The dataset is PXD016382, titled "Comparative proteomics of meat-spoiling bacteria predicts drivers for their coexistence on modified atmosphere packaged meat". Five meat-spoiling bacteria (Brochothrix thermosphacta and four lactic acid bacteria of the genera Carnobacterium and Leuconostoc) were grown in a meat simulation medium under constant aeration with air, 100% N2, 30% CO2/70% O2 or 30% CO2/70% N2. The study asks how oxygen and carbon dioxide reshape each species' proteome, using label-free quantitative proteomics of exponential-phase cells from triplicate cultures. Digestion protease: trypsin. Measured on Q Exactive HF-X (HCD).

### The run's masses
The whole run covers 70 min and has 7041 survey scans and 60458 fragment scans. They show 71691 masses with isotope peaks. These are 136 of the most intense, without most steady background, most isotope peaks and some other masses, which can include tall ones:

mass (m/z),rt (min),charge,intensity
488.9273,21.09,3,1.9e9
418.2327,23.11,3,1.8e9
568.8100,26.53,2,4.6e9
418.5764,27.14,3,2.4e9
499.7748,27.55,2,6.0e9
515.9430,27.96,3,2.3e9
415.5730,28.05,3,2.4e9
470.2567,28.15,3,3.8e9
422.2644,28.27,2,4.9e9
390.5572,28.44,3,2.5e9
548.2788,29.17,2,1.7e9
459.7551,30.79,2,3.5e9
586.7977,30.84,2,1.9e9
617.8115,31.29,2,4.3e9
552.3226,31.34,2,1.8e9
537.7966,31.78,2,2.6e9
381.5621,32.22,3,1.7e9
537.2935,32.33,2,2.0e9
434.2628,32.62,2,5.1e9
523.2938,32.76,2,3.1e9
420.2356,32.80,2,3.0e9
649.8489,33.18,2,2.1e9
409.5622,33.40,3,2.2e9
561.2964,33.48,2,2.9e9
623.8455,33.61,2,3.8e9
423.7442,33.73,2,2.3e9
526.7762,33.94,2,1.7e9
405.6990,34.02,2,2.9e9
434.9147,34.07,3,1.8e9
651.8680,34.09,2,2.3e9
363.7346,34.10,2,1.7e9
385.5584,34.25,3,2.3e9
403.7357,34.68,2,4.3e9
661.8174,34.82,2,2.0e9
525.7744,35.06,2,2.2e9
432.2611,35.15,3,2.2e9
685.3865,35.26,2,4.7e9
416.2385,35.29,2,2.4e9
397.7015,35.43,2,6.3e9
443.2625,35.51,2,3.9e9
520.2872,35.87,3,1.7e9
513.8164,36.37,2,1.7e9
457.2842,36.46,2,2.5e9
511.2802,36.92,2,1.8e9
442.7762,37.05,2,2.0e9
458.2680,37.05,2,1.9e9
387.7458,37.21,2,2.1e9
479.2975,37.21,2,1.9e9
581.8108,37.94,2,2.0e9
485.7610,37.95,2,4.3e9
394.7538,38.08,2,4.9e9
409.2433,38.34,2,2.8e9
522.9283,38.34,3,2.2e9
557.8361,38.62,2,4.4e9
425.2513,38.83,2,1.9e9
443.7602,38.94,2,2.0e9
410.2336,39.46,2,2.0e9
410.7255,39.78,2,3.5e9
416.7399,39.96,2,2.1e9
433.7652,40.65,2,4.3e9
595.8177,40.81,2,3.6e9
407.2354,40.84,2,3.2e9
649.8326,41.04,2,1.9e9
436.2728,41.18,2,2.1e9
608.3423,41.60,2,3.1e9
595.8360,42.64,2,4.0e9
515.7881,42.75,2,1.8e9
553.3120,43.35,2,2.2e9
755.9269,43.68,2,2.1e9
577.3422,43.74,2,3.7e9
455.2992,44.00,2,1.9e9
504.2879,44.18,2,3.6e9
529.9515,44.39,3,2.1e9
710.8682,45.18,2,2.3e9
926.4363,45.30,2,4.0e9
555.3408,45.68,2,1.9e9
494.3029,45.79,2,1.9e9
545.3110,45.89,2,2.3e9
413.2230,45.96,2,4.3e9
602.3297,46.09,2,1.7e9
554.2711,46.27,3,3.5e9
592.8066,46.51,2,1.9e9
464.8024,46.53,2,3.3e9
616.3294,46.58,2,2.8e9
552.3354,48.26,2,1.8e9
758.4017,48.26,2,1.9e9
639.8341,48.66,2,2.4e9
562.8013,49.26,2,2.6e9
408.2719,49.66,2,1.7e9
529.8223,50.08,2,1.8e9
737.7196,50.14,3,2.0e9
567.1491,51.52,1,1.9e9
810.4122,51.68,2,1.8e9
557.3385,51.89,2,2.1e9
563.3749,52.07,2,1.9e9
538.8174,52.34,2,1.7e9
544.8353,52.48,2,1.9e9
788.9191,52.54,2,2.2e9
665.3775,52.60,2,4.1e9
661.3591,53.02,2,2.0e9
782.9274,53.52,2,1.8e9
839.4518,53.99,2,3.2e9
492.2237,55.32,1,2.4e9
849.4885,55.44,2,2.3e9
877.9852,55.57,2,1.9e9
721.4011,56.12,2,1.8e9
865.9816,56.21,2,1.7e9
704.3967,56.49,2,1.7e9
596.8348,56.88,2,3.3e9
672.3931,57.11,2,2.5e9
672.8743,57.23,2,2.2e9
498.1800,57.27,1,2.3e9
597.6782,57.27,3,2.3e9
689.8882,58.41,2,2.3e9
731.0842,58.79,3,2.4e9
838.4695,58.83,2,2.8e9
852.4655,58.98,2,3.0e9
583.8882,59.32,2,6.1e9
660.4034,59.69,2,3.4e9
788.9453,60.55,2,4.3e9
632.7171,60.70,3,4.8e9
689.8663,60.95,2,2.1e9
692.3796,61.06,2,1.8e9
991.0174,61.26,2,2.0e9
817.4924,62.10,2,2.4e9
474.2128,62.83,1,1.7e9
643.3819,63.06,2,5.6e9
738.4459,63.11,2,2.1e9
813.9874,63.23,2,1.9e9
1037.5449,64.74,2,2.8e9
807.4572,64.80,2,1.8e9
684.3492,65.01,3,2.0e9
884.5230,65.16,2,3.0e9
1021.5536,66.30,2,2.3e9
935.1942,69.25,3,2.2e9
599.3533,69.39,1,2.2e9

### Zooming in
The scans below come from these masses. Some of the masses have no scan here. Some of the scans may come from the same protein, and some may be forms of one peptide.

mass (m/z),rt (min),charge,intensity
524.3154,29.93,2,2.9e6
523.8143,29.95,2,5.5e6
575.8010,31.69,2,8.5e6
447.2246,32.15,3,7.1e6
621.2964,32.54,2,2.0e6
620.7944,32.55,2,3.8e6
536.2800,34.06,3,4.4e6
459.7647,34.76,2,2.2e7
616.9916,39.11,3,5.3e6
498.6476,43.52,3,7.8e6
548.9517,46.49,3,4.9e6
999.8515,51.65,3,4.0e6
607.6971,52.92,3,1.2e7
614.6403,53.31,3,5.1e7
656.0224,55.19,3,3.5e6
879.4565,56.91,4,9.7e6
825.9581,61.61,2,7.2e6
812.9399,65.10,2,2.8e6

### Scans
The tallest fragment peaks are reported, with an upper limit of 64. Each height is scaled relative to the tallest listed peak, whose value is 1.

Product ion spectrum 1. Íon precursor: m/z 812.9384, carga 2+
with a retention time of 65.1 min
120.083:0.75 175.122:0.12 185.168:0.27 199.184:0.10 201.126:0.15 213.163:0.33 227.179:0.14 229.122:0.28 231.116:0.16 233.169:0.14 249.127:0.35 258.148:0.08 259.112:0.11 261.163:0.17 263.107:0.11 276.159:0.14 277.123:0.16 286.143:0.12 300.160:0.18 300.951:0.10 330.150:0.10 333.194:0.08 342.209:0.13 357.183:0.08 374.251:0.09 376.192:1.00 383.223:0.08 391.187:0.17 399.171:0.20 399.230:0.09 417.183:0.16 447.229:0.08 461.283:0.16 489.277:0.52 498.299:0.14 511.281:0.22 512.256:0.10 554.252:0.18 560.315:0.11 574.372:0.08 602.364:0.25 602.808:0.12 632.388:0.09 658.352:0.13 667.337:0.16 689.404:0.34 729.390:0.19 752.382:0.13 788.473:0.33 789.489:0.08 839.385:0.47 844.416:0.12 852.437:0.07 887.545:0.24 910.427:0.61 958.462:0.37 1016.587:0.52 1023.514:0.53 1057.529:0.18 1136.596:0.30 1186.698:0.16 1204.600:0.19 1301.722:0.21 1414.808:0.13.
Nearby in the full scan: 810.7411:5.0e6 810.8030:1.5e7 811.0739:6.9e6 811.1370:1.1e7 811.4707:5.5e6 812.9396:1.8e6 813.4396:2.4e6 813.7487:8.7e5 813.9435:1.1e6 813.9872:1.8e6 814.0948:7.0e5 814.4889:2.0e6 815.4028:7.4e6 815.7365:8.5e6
Peak identities:
y2 +EK 276.159
y3 +D 391.187
y4 +Y 554.252
y5 +I 667.337
y7 +GD 839.385
y8 +A 910.427
y9 +I 1023.514
y9²⁺ 512.256
y10 +L 1136.596
b2 +ID 229.122
b3 +F 376.192
b4 +L 489.277
b5 +L 602.364
y2-H2O 258.148
a2 201.126
a4 461.283
a5 574.372
int(LL-CO) 199.184
int(LL) 227.179
int(FL-CO) 233.169
int(FL) 261.163
int(DF) 263.107
int(GDI) 286.143
int(IAGD) 357.183
int(FLL) 374.251
immonium F 120.083
Candidate: IDFLLIAGDIYDEK
Confidence in the match: almost certain

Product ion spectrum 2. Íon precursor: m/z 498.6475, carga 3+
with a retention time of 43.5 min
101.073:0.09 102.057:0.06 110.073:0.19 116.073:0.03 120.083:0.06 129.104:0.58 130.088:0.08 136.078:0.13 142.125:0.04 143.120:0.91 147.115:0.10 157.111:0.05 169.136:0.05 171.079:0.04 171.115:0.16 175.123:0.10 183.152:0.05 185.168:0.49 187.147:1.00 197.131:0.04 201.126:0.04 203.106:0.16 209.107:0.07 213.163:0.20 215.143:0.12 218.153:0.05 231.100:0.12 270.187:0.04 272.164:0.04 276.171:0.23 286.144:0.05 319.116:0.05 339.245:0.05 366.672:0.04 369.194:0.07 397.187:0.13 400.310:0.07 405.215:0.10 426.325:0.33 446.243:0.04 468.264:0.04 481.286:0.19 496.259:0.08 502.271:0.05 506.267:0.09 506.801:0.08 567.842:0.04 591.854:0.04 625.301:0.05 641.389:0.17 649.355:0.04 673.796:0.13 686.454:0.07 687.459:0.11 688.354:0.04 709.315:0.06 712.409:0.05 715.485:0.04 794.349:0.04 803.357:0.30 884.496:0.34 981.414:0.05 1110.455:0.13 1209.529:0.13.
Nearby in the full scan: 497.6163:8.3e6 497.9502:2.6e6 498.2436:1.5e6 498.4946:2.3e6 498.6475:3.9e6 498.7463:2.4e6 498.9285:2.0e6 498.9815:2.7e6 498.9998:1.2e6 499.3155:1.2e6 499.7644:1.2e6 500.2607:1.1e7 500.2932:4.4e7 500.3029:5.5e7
Peak identities:
y1 +K 147.115
y2 +A 218.153
y4 +NN 446.243
y8 884.496
y9²⁺ +K 506.801
y11²⁺ +GI 591.854
y12²⁺ +V 641.389
b2 +VI 213.163
y1-H2O 129.104
y1-NH3 130.088
y2-NH3 201.126
a2 185.168
immonium E 102.057
Candidate: VIVGIKPVLENNAK
Confidence in the match: almost certain

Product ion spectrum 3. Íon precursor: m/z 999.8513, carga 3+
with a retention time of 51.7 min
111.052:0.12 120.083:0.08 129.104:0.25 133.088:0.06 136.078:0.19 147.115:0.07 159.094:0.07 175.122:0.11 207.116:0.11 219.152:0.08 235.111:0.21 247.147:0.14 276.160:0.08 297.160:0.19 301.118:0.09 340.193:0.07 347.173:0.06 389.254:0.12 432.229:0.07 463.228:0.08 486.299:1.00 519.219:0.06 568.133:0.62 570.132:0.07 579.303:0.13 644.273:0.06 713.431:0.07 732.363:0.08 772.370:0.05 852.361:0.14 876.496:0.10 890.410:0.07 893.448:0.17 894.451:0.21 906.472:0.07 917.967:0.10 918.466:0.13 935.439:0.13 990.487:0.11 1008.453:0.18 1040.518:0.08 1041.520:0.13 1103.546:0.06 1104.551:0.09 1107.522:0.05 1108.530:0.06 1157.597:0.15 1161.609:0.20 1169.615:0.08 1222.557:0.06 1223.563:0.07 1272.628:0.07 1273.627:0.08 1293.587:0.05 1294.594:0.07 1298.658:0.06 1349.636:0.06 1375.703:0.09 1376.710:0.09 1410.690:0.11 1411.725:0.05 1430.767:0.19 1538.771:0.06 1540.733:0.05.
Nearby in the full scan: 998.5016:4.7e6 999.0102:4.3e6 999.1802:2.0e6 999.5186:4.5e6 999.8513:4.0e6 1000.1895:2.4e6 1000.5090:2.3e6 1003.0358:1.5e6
Peak identities:
y1 +K 147.115
y2 +E 276.160
y4 +PL 486.299
y6 +NI 713.431
y7 +Y 876.496
y12 1375.703
y13 +Y 1538.771
y16²⁺ +PAQ 917.967
b10 1161.609
y1-H2O 129.104
y17-H2O²⁺ 990.487
int(PAQ) 297.160
int(PLE) 340.193
int(PDGSTW) 644.273
immonium Y 136.078
immonium W 159.094
y16²⁺ M+1 918.466
y12 M+1 1376.710
Candidate: ILKPDGSTWYPAQYGGEQQYNIPLEK picked at isotope +2
Confidence in the match: highly likely

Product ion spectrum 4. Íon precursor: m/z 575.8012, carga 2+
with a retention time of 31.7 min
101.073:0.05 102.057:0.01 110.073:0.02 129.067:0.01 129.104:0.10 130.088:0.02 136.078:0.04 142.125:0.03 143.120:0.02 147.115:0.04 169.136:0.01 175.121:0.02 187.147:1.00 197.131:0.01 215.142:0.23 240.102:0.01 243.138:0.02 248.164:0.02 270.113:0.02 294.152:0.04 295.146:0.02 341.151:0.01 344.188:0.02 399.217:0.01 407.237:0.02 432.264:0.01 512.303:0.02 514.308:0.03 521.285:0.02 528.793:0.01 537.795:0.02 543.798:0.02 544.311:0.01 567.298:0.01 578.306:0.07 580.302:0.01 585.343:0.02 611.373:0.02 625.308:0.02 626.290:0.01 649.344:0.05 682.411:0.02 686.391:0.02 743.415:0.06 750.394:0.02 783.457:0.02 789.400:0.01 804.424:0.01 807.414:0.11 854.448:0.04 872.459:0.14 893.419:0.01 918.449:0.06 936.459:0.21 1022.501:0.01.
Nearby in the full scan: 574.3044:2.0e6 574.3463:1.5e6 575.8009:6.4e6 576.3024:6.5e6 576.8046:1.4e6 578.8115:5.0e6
Peak identities:
y1 +K 147.115
y2 +M[+15.9949] 294.152
y3 +L 407.237
y4 +N 521.285
y5 +G 578.306
y6 +A 649.344
y7 +T 750.394
y8 +G 807.414
y9 +E 936.459
b2 +TI 215.142
b3 +E 344.188
y1-H2O 129.104
y1-NH3 130.088
y5-CH4SO 514.308
y6-CH4SO 585.343
y7-CH4SO 686.391
y8-CH4SO 743.415
y8-H2O 789.400
y9-CH4SO 872.459
y9-H2O 918.449
b2-H2O 197.131
a2 187.147
parent-CH4SO²⁺ 543.798
int(AG-CO) 101.073
int(AG) 129.067
int(IE) 243.138
immonium E 102.057
Candidate: TIEGTAGNLM[+15.9949]K
Confidence in the match: almost certain

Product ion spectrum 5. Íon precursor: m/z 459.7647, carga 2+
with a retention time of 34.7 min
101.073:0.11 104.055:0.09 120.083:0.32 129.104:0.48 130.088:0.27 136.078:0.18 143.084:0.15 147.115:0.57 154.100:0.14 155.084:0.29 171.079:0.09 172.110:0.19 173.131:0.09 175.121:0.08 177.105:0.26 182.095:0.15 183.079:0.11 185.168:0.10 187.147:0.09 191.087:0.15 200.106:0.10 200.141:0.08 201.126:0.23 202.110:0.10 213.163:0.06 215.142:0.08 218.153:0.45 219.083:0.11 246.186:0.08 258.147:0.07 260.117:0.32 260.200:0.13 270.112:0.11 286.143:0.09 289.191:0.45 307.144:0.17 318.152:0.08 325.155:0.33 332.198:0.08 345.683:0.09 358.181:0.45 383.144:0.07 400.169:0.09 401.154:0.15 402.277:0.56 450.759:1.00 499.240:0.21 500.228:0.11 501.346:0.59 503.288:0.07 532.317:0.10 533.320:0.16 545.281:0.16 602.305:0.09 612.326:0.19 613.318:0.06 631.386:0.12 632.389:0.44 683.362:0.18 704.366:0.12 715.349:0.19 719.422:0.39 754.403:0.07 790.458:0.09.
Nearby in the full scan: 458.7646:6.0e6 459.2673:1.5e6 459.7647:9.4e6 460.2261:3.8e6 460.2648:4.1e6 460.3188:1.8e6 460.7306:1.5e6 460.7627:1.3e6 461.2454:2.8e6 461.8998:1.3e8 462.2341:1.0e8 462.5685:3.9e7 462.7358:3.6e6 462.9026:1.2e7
Peak identities:
y1 +K 147.115
y2 +A 218.153
y3 +A 289.191
y4 +L 402.277
y5 +V 501.346
y6 +M 632.389
y7 +S 719.422
y8 +A 790.458
b2 +QA 200.106
y1-H2O 129.104
y1-NH3 130.088
y2-H2O 200.141
y2-NH3 201.126
b2-H2O 182.095
b2-NH3 183.079
b3-NH3 270.112
b4-H2O 400.169
b4-NH3 401.154
b5-H2O 499.240
b5-NH3 500.228
b6-H2O 612.326
b7-H2O 683.362
b8-H2O 754.403
a1 101.073
a2 172.110
parent-H2O²⁺ 450.759
int(AA) 143.084
int(VL-CO) 185.168
int(SM-CO) 191.087
int(VL) 213.163
int(SM) 219.083
int(SMV) 318.152
immonium M 104.055
Candidate: QASMVLAAK
Confidence in the match: almost certain

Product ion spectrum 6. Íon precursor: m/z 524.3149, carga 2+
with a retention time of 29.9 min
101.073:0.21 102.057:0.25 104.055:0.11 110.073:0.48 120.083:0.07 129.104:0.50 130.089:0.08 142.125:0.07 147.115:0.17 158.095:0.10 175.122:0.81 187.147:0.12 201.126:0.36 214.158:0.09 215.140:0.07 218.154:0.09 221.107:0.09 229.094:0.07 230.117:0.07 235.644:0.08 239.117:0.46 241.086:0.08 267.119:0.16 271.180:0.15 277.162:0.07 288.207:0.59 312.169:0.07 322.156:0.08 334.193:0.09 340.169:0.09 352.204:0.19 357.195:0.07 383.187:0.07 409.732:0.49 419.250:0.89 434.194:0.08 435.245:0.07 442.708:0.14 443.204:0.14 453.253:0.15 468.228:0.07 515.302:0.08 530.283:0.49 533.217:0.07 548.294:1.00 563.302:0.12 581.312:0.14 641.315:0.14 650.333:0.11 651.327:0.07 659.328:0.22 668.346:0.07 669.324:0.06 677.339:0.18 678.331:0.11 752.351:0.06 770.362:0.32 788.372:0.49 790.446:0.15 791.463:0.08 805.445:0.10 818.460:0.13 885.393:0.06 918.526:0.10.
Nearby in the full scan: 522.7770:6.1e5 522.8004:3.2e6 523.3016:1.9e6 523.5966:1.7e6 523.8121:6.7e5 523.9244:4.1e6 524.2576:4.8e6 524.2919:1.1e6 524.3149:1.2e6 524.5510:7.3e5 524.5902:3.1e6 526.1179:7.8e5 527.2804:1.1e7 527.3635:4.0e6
Peak identities:
y1 +K 147.115
y2 +A 218.154
y8 790.446
y9 +Q 918.526
y2-NH3 201.126
parent-NH3²⁺ 515.302
immonium M 104.055
Candidate: KQASMVLAAK picked at isotope +1
Confidence in the match: less likely

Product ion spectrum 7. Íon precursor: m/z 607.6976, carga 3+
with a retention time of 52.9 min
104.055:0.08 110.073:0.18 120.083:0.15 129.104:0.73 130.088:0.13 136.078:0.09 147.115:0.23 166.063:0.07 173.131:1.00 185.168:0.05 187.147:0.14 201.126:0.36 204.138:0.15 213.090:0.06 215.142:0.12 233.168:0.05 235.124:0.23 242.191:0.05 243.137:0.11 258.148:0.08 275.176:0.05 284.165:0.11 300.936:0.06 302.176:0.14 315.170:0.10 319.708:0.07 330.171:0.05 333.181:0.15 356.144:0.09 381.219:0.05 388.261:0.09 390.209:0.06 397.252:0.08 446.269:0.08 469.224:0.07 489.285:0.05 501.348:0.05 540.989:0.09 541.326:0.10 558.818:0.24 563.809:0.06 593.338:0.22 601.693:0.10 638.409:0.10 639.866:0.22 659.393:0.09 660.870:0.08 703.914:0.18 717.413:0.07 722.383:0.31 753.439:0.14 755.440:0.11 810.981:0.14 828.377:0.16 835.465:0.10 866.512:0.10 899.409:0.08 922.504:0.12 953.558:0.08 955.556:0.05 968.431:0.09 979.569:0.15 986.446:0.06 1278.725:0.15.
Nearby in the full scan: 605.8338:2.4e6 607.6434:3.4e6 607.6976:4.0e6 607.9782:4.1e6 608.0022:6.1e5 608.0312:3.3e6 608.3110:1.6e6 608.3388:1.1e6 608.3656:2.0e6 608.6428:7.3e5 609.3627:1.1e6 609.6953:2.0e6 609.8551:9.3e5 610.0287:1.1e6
Peak identities:
y1 +K 147.115
y2 +Q 275.176
y3 +L 388.261
y4 +L 501.348
y5 +H 638.409
y5²⁺ 319.708
y6 +D 753.439
y8 +SI 953.558
y11 +PDI 1278.725
y11²⁺ 639.866
y12²⁺ +K 703.914
y14²⁺ +TI 810.981
y14³⁺ 540.989
b2 +SL 201.126
b3 +T 302.176
b7 755.440
b9 +IS 955.556
b12²⁺ +IDH 660.870
b13²⁺ +L 717.413
y1-H2O 129.104
y1-NH3 130.088
y2-NH3 258.148
b3-H2O 284.165
b4-H2O 397.252
a2 173.131
parent-H2O³⁺ 601.693
int(LT-CO) 187.147
int(PD) 213.090
int(LT) 215.142
int(IK) 242.191
immonium H 110.073
y14³⁺ M+1 541.326
Candidate: SLTIKPDISIDHLLQK
Confidence in the match: almost certain
Looks chimeric with: MSHISTGGGASLEFIEGK (3+, m/z 607.64): y2 204.138, y3 333.181, b3 356.144, y4 446.269, y5 593.338, y6 722.383, b9 828.377, y7 835.465, y8 922.504, b11 986.446

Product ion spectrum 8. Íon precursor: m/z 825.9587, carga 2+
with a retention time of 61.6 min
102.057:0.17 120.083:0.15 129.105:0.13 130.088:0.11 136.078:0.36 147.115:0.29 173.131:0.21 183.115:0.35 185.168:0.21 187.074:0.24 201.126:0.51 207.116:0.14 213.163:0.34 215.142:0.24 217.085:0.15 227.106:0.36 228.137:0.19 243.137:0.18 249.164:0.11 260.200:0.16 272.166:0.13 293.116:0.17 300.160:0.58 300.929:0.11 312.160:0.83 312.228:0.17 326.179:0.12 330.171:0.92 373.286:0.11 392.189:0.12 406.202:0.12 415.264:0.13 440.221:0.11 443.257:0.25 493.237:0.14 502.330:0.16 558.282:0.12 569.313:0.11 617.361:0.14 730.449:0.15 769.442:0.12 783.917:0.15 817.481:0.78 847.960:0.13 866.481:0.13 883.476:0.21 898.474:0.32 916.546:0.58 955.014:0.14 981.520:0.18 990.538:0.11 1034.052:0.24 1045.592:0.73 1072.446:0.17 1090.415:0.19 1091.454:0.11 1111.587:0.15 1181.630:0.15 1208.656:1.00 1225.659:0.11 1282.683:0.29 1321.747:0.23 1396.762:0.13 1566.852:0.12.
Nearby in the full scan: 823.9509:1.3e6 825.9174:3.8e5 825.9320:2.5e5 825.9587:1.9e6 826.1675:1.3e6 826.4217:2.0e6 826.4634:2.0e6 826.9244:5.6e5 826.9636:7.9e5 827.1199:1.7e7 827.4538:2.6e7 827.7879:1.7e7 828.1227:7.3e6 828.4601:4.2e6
Peak identities:
y1 +K 147.115
y2 +I 260.200
y3 +L 373.286
y4 +E 502.330
y5 +D 617.361
y6 +L 730.449
y7 +S 817.481
y8 +V 916.546
y9 +E 1045.592
y10 +Y 1208.656
y11 +L 1321.747
b2 +LS 201.126
b3 +E 330.171
b4 +L 443.257
y1-H2O 129.105
y1-NH3 130.088
b2-H2O 183.115
b3-H2O 312.160
a2 173.131
a4 415.264
int(EL-CO) 215.142
int(SE) 217.085
int(EL) 243.137
int(YE) 293.116
int(YEV) 392.189
int(ELY) 406.202
int(SELY) 493.237
immonium E 102.057
immonium Y 136.078
Candidate: LSELYEVSLDELIK
Confidence in the match: almost certain

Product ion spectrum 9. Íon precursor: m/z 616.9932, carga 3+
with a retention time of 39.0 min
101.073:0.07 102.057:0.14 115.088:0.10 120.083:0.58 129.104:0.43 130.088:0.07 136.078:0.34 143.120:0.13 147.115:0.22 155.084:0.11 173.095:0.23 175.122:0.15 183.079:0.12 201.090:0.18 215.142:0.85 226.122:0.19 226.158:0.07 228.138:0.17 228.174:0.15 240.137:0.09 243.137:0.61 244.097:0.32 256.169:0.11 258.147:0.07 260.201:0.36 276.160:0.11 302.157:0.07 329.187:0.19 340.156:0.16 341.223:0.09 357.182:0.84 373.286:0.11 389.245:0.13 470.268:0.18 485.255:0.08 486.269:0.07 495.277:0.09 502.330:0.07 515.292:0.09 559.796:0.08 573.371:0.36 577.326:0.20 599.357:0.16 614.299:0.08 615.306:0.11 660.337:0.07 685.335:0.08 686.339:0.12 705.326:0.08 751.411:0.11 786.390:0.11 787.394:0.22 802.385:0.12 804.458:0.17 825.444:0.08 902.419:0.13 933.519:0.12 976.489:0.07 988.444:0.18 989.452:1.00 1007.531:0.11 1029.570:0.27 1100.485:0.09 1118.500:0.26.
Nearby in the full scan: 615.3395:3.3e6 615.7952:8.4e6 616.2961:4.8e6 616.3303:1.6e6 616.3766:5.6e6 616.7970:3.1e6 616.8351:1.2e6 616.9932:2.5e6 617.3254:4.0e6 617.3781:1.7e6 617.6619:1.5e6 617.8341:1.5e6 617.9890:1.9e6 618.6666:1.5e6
Peak identities:
y1 +K 147.115
y2 +L 260.201
y5 +SET 577.326
y7 +NI 804.458
y9 +PQ 1029.570
y9²⁺ 515.292
y13²⁺ 751.411
b2 +EA 201.090
y1-H2O 129.104
y1-NH3 130.088
b2-H2O 183.079
b7-H2O 802.385
b14-H2O²⁺ 786.390
a1 102.057
a2 173.095
immonium Q 101.073
immonium F 120.083
Candidate: EAFSEKQPQNISETLK
Confidence in the match: highly likely

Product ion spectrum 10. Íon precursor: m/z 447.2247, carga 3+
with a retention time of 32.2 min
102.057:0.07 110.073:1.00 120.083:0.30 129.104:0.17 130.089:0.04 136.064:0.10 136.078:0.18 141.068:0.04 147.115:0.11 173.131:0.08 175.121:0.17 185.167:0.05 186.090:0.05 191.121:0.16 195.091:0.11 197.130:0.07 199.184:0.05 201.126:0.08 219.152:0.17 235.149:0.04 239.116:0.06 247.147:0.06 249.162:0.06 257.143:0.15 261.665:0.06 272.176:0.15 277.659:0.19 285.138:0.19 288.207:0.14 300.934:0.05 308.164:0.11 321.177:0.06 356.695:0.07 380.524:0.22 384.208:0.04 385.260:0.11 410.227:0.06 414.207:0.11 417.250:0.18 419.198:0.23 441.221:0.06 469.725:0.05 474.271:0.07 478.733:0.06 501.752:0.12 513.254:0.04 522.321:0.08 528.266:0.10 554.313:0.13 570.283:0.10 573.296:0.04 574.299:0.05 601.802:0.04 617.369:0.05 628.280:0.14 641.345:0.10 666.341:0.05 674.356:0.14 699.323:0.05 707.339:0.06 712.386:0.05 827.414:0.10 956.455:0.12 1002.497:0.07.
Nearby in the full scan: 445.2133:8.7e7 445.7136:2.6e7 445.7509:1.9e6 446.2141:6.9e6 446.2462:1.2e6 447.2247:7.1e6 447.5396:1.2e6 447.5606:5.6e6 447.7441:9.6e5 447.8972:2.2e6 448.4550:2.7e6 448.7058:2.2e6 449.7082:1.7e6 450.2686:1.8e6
Peak identities:
y1 +R 175.121
y2 +L 288.207
y3 +E 417.250
y4 +H 554.313
y4²⁺ 277.659
y5 +S 641.345
y5²⁺ 321.177
y6 +A 712.386
y6²⁺ 356.695
y7 +D 827.414
y7²⁺ 414.207
y8 +E 956.455
y8²⁺ 478.733
y9²⁺ +V 528.266
y10²⁺ +F 601.802
b2 +HF 285.138
b3 +V 384.208
b4 +E 513.254
b5 +D 628.280
b6 +A 699.323
y8-H2O²⁺ 469.725
a2 257.143
parent-H2O³⁺ 441.221
int(FV-CO) 219.152
int(FV) 247.147
immonium E 102.057
immonium H 110.073
immonium F 120.083
Candidate: HFVEDASHELR
Confidence in the match: almost certain

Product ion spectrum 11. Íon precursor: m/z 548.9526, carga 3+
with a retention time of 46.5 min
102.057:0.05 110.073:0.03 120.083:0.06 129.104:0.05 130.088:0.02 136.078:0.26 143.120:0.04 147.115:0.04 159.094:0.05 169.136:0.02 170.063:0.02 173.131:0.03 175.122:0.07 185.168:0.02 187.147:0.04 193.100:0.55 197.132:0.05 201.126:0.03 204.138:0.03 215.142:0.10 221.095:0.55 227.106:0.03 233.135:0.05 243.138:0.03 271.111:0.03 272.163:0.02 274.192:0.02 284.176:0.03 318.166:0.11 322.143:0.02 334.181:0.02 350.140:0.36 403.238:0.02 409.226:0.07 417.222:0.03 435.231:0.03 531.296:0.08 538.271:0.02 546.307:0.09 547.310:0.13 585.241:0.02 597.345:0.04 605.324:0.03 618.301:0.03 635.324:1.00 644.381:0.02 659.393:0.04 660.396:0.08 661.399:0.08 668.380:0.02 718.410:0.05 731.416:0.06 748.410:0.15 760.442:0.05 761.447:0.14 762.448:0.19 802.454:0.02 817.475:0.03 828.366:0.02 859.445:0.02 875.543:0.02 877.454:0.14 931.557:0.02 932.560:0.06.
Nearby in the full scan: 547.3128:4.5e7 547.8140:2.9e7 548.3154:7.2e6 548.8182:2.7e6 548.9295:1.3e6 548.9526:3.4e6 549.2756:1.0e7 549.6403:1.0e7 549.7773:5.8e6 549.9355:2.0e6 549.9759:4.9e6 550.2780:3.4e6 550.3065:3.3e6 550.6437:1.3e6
Peak identities:
y1 +K 147.115
y5 605.324
y6 +L 718.410
y7 +V 817.475
b7 828.366
y1-H2O 129.104
y1-NH3 130.088
b5-NH3 585.241
immonium E 102.057
immonium W 159.094
Candidate: WGKDDPEVLEESLK
Confidence in the match: highly likely
Looks chimeric with: M[+15.9949]ILDKDLASIQEVR (3+, m/z 549.64): y1 175.122, y2 274.192, y3 403.238, y4 531.296, y5 644.381, y6 731.416, y7 802.454

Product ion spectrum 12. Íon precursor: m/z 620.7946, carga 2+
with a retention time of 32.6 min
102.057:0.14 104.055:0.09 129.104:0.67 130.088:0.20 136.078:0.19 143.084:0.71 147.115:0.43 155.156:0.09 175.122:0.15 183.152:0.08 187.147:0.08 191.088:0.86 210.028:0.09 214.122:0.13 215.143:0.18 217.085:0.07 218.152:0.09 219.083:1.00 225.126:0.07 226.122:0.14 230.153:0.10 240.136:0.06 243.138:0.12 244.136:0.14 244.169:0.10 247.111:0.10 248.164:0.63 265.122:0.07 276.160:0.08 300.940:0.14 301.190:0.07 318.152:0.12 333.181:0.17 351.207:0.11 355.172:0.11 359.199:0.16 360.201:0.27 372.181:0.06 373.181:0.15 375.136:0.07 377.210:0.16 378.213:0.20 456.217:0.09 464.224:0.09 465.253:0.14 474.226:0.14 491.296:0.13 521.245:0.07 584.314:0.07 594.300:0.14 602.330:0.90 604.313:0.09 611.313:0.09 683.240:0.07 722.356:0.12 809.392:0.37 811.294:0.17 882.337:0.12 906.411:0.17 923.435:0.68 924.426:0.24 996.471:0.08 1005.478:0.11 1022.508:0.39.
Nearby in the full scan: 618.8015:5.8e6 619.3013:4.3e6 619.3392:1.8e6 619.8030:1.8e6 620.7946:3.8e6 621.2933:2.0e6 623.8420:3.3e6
Peak identities:
y1 +K 147.115
y3 +GF 351.207
y4 +N 465.253
y5 +E 594.300
y6 +Q 722.356
y7 +S 809.392
y8 +N 923.435
y9 +V 1022.508
b2 +SM 219.083
b3 +V 318.152
y1-H2O 129.104
y1-NH3 130.088
y8-NH3 906.411
y9-NH3 1005.478
a2 191.088
immonium E 102.057
immonium M 104.055
Candidate: SMVNSQENGFK
Confidence in the match: almost certain

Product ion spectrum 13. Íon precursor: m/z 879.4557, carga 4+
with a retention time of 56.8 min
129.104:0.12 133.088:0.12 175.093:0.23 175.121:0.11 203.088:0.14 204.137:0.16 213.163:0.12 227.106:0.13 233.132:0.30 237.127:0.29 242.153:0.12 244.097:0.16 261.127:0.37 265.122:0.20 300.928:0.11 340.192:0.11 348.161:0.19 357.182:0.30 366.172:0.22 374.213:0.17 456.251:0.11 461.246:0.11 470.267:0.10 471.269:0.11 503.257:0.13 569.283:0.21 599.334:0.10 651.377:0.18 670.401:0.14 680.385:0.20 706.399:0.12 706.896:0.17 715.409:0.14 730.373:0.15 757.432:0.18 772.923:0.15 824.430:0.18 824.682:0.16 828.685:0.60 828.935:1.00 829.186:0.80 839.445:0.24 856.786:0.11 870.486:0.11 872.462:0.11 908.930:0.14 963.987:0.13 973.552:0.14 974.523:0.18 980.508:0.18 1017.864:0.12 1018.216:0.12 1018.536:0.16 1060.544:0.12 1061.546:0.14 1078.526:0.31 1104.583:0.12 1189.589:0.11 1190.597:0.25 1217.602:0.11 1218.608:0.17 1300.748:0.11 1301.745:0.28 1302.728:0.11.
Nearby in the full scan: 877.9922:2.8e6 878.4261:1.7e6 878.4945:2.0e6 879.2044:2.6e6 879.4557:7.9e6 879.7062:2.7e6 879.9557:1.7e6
Peak identities:
y1 +R 175.121
y6 670.401
y7 +S 757.432
y8 +D 872.462
y10 +ST 1060.544
y11 +E 1189.589
y17²⁺ 963.987
y27³⁺ 1017.864
y29³⁺ +PY 1104.583
y29⁴⁺ 828.685
b2 +MA 203.088
y19-NH3²⁺ 1061.546
a2 175.093
y29⁴⁺ M+1 828.935
y29⁴⁺ M+2 829.186
y11 M+1 1190.597
Candidate: MAPYLEQLSNVEIVHTEEKIESTDSPVEAVR picked at isotope +1
Confidence in the match: highly likely

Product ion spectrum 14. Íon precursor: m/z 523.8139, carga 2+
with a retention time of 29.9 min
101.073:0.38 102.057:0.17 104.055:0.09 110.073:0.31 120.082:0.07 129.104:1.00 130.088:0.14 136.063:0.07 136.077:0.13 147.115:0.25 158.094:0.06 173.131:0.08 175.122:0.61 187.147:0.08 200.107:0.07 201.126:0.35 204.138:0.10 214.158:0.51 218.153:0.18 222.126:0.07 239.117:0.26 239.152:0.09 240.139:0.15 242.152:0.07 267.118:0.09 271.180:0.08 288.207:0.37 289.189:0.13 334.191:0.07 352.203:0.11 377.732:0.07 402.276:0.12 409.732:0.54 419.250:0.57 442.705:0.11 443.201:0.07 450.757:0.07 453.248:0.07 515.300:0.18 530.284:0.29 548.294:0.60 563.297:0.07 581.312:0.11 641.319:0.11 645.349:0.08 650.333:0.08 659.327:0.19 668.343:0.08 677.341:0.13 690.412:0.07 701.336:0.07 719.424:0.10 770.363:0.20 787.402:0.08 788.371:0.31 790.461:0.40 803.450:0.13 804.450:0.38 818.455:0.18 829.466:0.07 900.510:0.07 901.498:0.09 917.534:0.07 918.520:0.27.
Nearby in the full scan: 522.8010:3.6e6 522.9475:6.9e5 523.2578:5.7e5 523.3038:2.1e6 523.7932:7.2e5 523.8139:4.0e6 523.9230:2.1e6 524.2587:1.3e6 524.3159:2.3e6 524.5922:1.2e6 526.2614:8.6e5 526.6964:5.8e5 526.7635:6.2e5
Relative to scan 5, the neutral mass is about 128.10 Da heavier. The peaks in common include scan 5's y1, y2, y3, y4, y7 and y8.
Peak identities:
y1 +K 147.115
y2 +A 218.153
y3 +A 289.189
y4 +L 402.276
y7 +SMV 719.424
y8 +A 790.461
y9 +Q 918.520
b6 645.349
b8 +LA 829.466
b9 +A 900.510
b9²⁺ 450.757
y1-H2O 129.104
y1-NH3 130.088
y2-NH3 201.126
y3-H2O 271.180
y9-NH3 901.498
b2-H2O 239.152
b2-NH3 240.139
parent-NH3²⁺ 515.300
immonium Q 101.073
immonium M 104.055
Candidate: KQASMVLAAK
Confidence in the match: almost certain

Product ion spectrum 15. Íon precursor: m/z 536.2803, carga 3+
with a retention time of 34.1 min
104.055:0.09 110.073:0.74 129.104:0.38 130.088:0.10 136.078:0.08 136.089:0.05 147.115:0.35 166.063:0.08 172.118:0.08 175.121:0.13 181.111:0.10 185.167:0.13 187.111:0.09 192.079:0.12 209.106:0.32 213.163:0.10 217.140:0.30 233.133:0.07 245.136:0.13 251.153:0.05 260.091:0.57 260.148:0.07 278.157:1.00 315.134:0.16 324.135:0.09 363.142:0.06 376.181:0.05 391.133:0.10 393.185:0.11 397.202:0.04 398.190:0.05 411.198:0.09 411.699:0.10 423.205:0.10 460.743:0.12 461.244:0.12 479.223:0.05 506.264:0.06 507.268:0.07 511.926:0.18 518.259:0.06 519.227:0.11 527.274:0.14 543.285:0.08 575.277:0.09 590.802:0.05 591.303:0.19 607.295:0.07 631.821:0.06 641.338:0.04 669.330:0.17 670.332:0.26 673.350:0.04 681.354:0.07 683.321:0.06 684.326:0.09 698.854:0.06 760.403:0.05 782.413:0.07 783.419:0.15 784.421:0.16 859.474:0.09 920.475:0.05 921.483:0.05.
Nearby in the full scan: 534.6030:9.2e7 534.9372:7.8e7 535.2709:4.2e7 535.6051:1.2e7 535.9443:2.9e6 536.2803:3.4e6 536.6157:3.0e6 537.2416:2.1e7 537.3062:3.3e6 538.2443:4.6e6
Peak identities: none
Candidate: unknown

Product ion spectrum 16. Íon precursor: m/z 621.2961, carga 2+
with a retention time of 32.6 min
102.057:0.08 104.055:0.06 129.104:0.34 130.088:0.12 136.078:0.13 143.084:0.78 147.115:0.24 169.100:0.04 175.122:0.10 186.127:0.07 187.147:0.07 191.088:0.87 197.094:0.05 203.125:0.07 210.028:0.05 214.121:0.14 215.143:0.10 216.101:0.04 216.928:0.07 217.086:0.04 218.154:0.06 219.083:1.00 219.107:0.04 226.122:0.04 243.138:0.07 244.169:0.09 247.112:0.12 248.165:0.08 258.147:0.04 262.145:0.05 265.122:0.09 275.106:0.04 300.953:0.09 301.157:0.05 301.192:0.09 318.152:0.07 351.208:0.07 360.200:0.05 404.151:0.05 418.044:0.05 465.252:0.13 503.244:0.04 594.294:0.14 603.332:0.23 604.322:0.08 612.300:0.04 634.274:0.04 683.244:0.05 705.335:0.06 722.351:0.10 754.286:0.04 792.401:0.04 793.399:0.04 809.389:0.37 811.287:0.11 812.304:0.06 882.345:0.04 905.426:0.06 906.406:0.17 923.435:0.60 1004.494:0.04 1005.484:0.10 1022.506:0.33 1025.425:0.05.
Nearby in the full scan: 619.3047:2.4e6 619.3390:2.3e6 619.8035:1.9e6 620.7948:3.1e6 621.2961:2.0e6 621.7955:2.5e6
Peak identities:
y1 +K 147.115
y3 +GF 351.208
y4 +N 465.252
y5 +E 594.294
y6 +Q 722.351
y7 +S 809.389
y8 +N 923.435
y9 +V 1022.506
b2 +SM 219.083
b3 +V 318.152
y1-H2O 129.104
y1-NH3 130.088
y6-NH3 705.335
y8-H2O 905.426
y8-NH3 906.406
y9-H2O 1004.494
y9-NH3 1005.484
y9-NH3²⁺ 503.244
a2 191.088
int(VN-CO) 186.127
int(VN) 214.121
int(SQ) 216.101
int(VNS) 301.157
immonium E 102.057
immonium M 104.055
Candidate: SMVNSQENGFK picked at isotope +1
Confidence in the match: almost certain

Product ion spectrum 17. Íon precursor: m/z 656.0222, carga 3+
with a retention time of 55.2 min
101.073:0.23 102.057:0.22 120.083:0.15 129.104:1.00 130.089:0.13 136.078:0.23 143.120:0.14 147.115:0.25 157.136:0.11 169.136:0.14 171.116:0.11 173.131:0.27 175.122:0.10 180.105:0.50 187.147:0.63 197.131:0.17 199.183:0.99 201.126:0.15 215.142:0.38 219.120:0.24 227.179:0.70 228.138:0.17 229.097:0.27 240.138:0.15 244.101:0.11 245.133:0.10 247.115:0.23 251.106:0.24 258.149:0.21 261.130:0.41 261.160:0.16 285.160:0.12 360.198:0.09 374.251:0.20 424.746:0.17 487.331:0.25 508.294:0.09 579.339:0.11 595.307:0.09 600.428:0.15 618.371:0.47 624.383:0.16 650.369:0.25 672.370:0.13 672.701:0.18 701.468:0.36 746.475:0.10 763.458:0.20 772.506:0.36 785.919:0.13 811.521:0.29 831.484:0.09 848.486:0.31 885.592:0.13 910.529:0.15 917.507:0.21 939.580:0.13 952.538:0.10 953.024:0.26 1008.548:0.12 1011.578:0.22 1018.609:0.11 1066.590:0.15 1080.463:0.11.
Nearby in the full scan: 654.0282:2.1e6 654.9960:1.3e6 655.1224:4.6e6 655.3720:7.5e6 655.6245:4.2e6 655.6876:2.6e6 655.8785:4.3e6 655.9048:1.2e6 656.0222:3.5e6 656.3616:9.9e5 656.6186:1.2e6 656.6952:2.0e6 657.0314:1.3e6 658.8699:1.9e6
Peak identities:
y1 +K 147.115
y4 +LNL 487.331
y6 +TI 701.468
y7 +A 772.506
y8 +L 885.592
b2 +EK 258.149
b9 1080.463
y1-H2O 129.104
y1-NH3 130.089
b2-H2O 240.138
a1 102.057
immonium Q 101.073
immonium Y 136.078
Candidate: EKEGYSQEELATILNLK picked at isotope +1
Confidence in the match: highly likely

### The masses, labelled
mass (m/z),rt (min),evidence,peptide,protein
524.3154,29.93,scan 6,KQASMVLAAK picked at isotope +1 (only a guess),"plsX, if the peptide is right"
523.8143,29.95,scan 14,KQASMVLAAK,plsX
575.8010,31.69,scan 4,TIEGTAGNLM[+15.9949]K,plsX
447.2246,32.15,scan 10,HFVEDASHELR,Signal transduction histidine-protein kinase ArlS (A0A1D2KQU3)
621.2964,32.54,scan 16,SMVNSQENGFK picked at isotope +1,Signal transduction histidine-protein kinase ArlS (A0A1D2KQU3)
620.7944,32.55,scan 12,SMVNSQENGFK,Signal transduction histidine-protein kinase ArlS (A0A1D2KQU3)
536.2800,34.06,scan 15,not assigned,-
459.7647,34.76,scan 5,QASMVLAAK,plsX
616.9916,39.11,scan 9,EAFSEKQPQNISETLK,dhaL
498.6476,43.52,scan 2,VIVGIKPVLENNAK,Signal transduction histidine-protein kinase ArlS (A0A1D2KQU3)
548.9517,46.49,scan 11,WGKDDPEVLEESLK,Signal transduction histidine-protein kinase ArlS (A0A1D2KQU3)
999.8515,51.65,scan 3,ILKPDGSTWYPAQYGGEQQYNIPLEK picked at isotope +2,Signal transduction histidine-protein kinase ArlS (A0A1D2KQU3)
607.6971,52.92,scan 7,SLTIKPDISIDHLLQK,DNA repair exonuclease (A0A291BW37)
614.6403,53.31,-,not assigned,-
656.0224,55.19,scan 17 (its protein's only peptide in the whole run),EKEGYSQEELATILNLK picked at isotope +1,Putative HTH-type transcriptional regulator (A0A1D2KEV7) (rests on one peptide)
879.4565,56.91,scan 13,MAPYLEQLSNVEIVHTEEKIESTDSPVEAVR picked at isotope +1,plsX
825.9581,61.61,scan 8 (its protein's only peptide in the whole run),LSELYEVSLDELIK,Putative HTH-type transcriptional regulator (A0A1D2KEV7) (rests on one peptide)
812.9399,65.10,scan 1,IDFLLIAGDIYDEK,DNA repair exonuclease (A0A291BW37)

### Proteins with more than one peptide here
- Scans 1 and 7: 2 peptides of DNA repair exonuclease (CNY62_03335, A0A291BW37). These scans cover residues 52-65 and 254-269 of its 413 residues.
- Scans 2, 3, 10, 11, 12 and 16: 5 peptides of Signal transduction histidine-protein kinase ArlS (BTBSAS_20221, A0A1D2KQU3). These scans cover residues 97-122, 138-151, 208-218, 253-263 and 279-292 of its 491 residues.
- Scans 4, 5, 13 and 14: 4 peptides of Phosphate acyltransferase (plsX, A0A1D2LY31). These scans cover residues 42-72, 75-84 and 233-243 of its 336 residues. Scan 6 may belong here too.
- Scans 8 and 17: 2 peptides of Putative HTH-type transcriptional regulator (BTBSAS_60082, A0A1D2KEV7). These scans cover residues 12-28 and 50-63 of its 108 residues.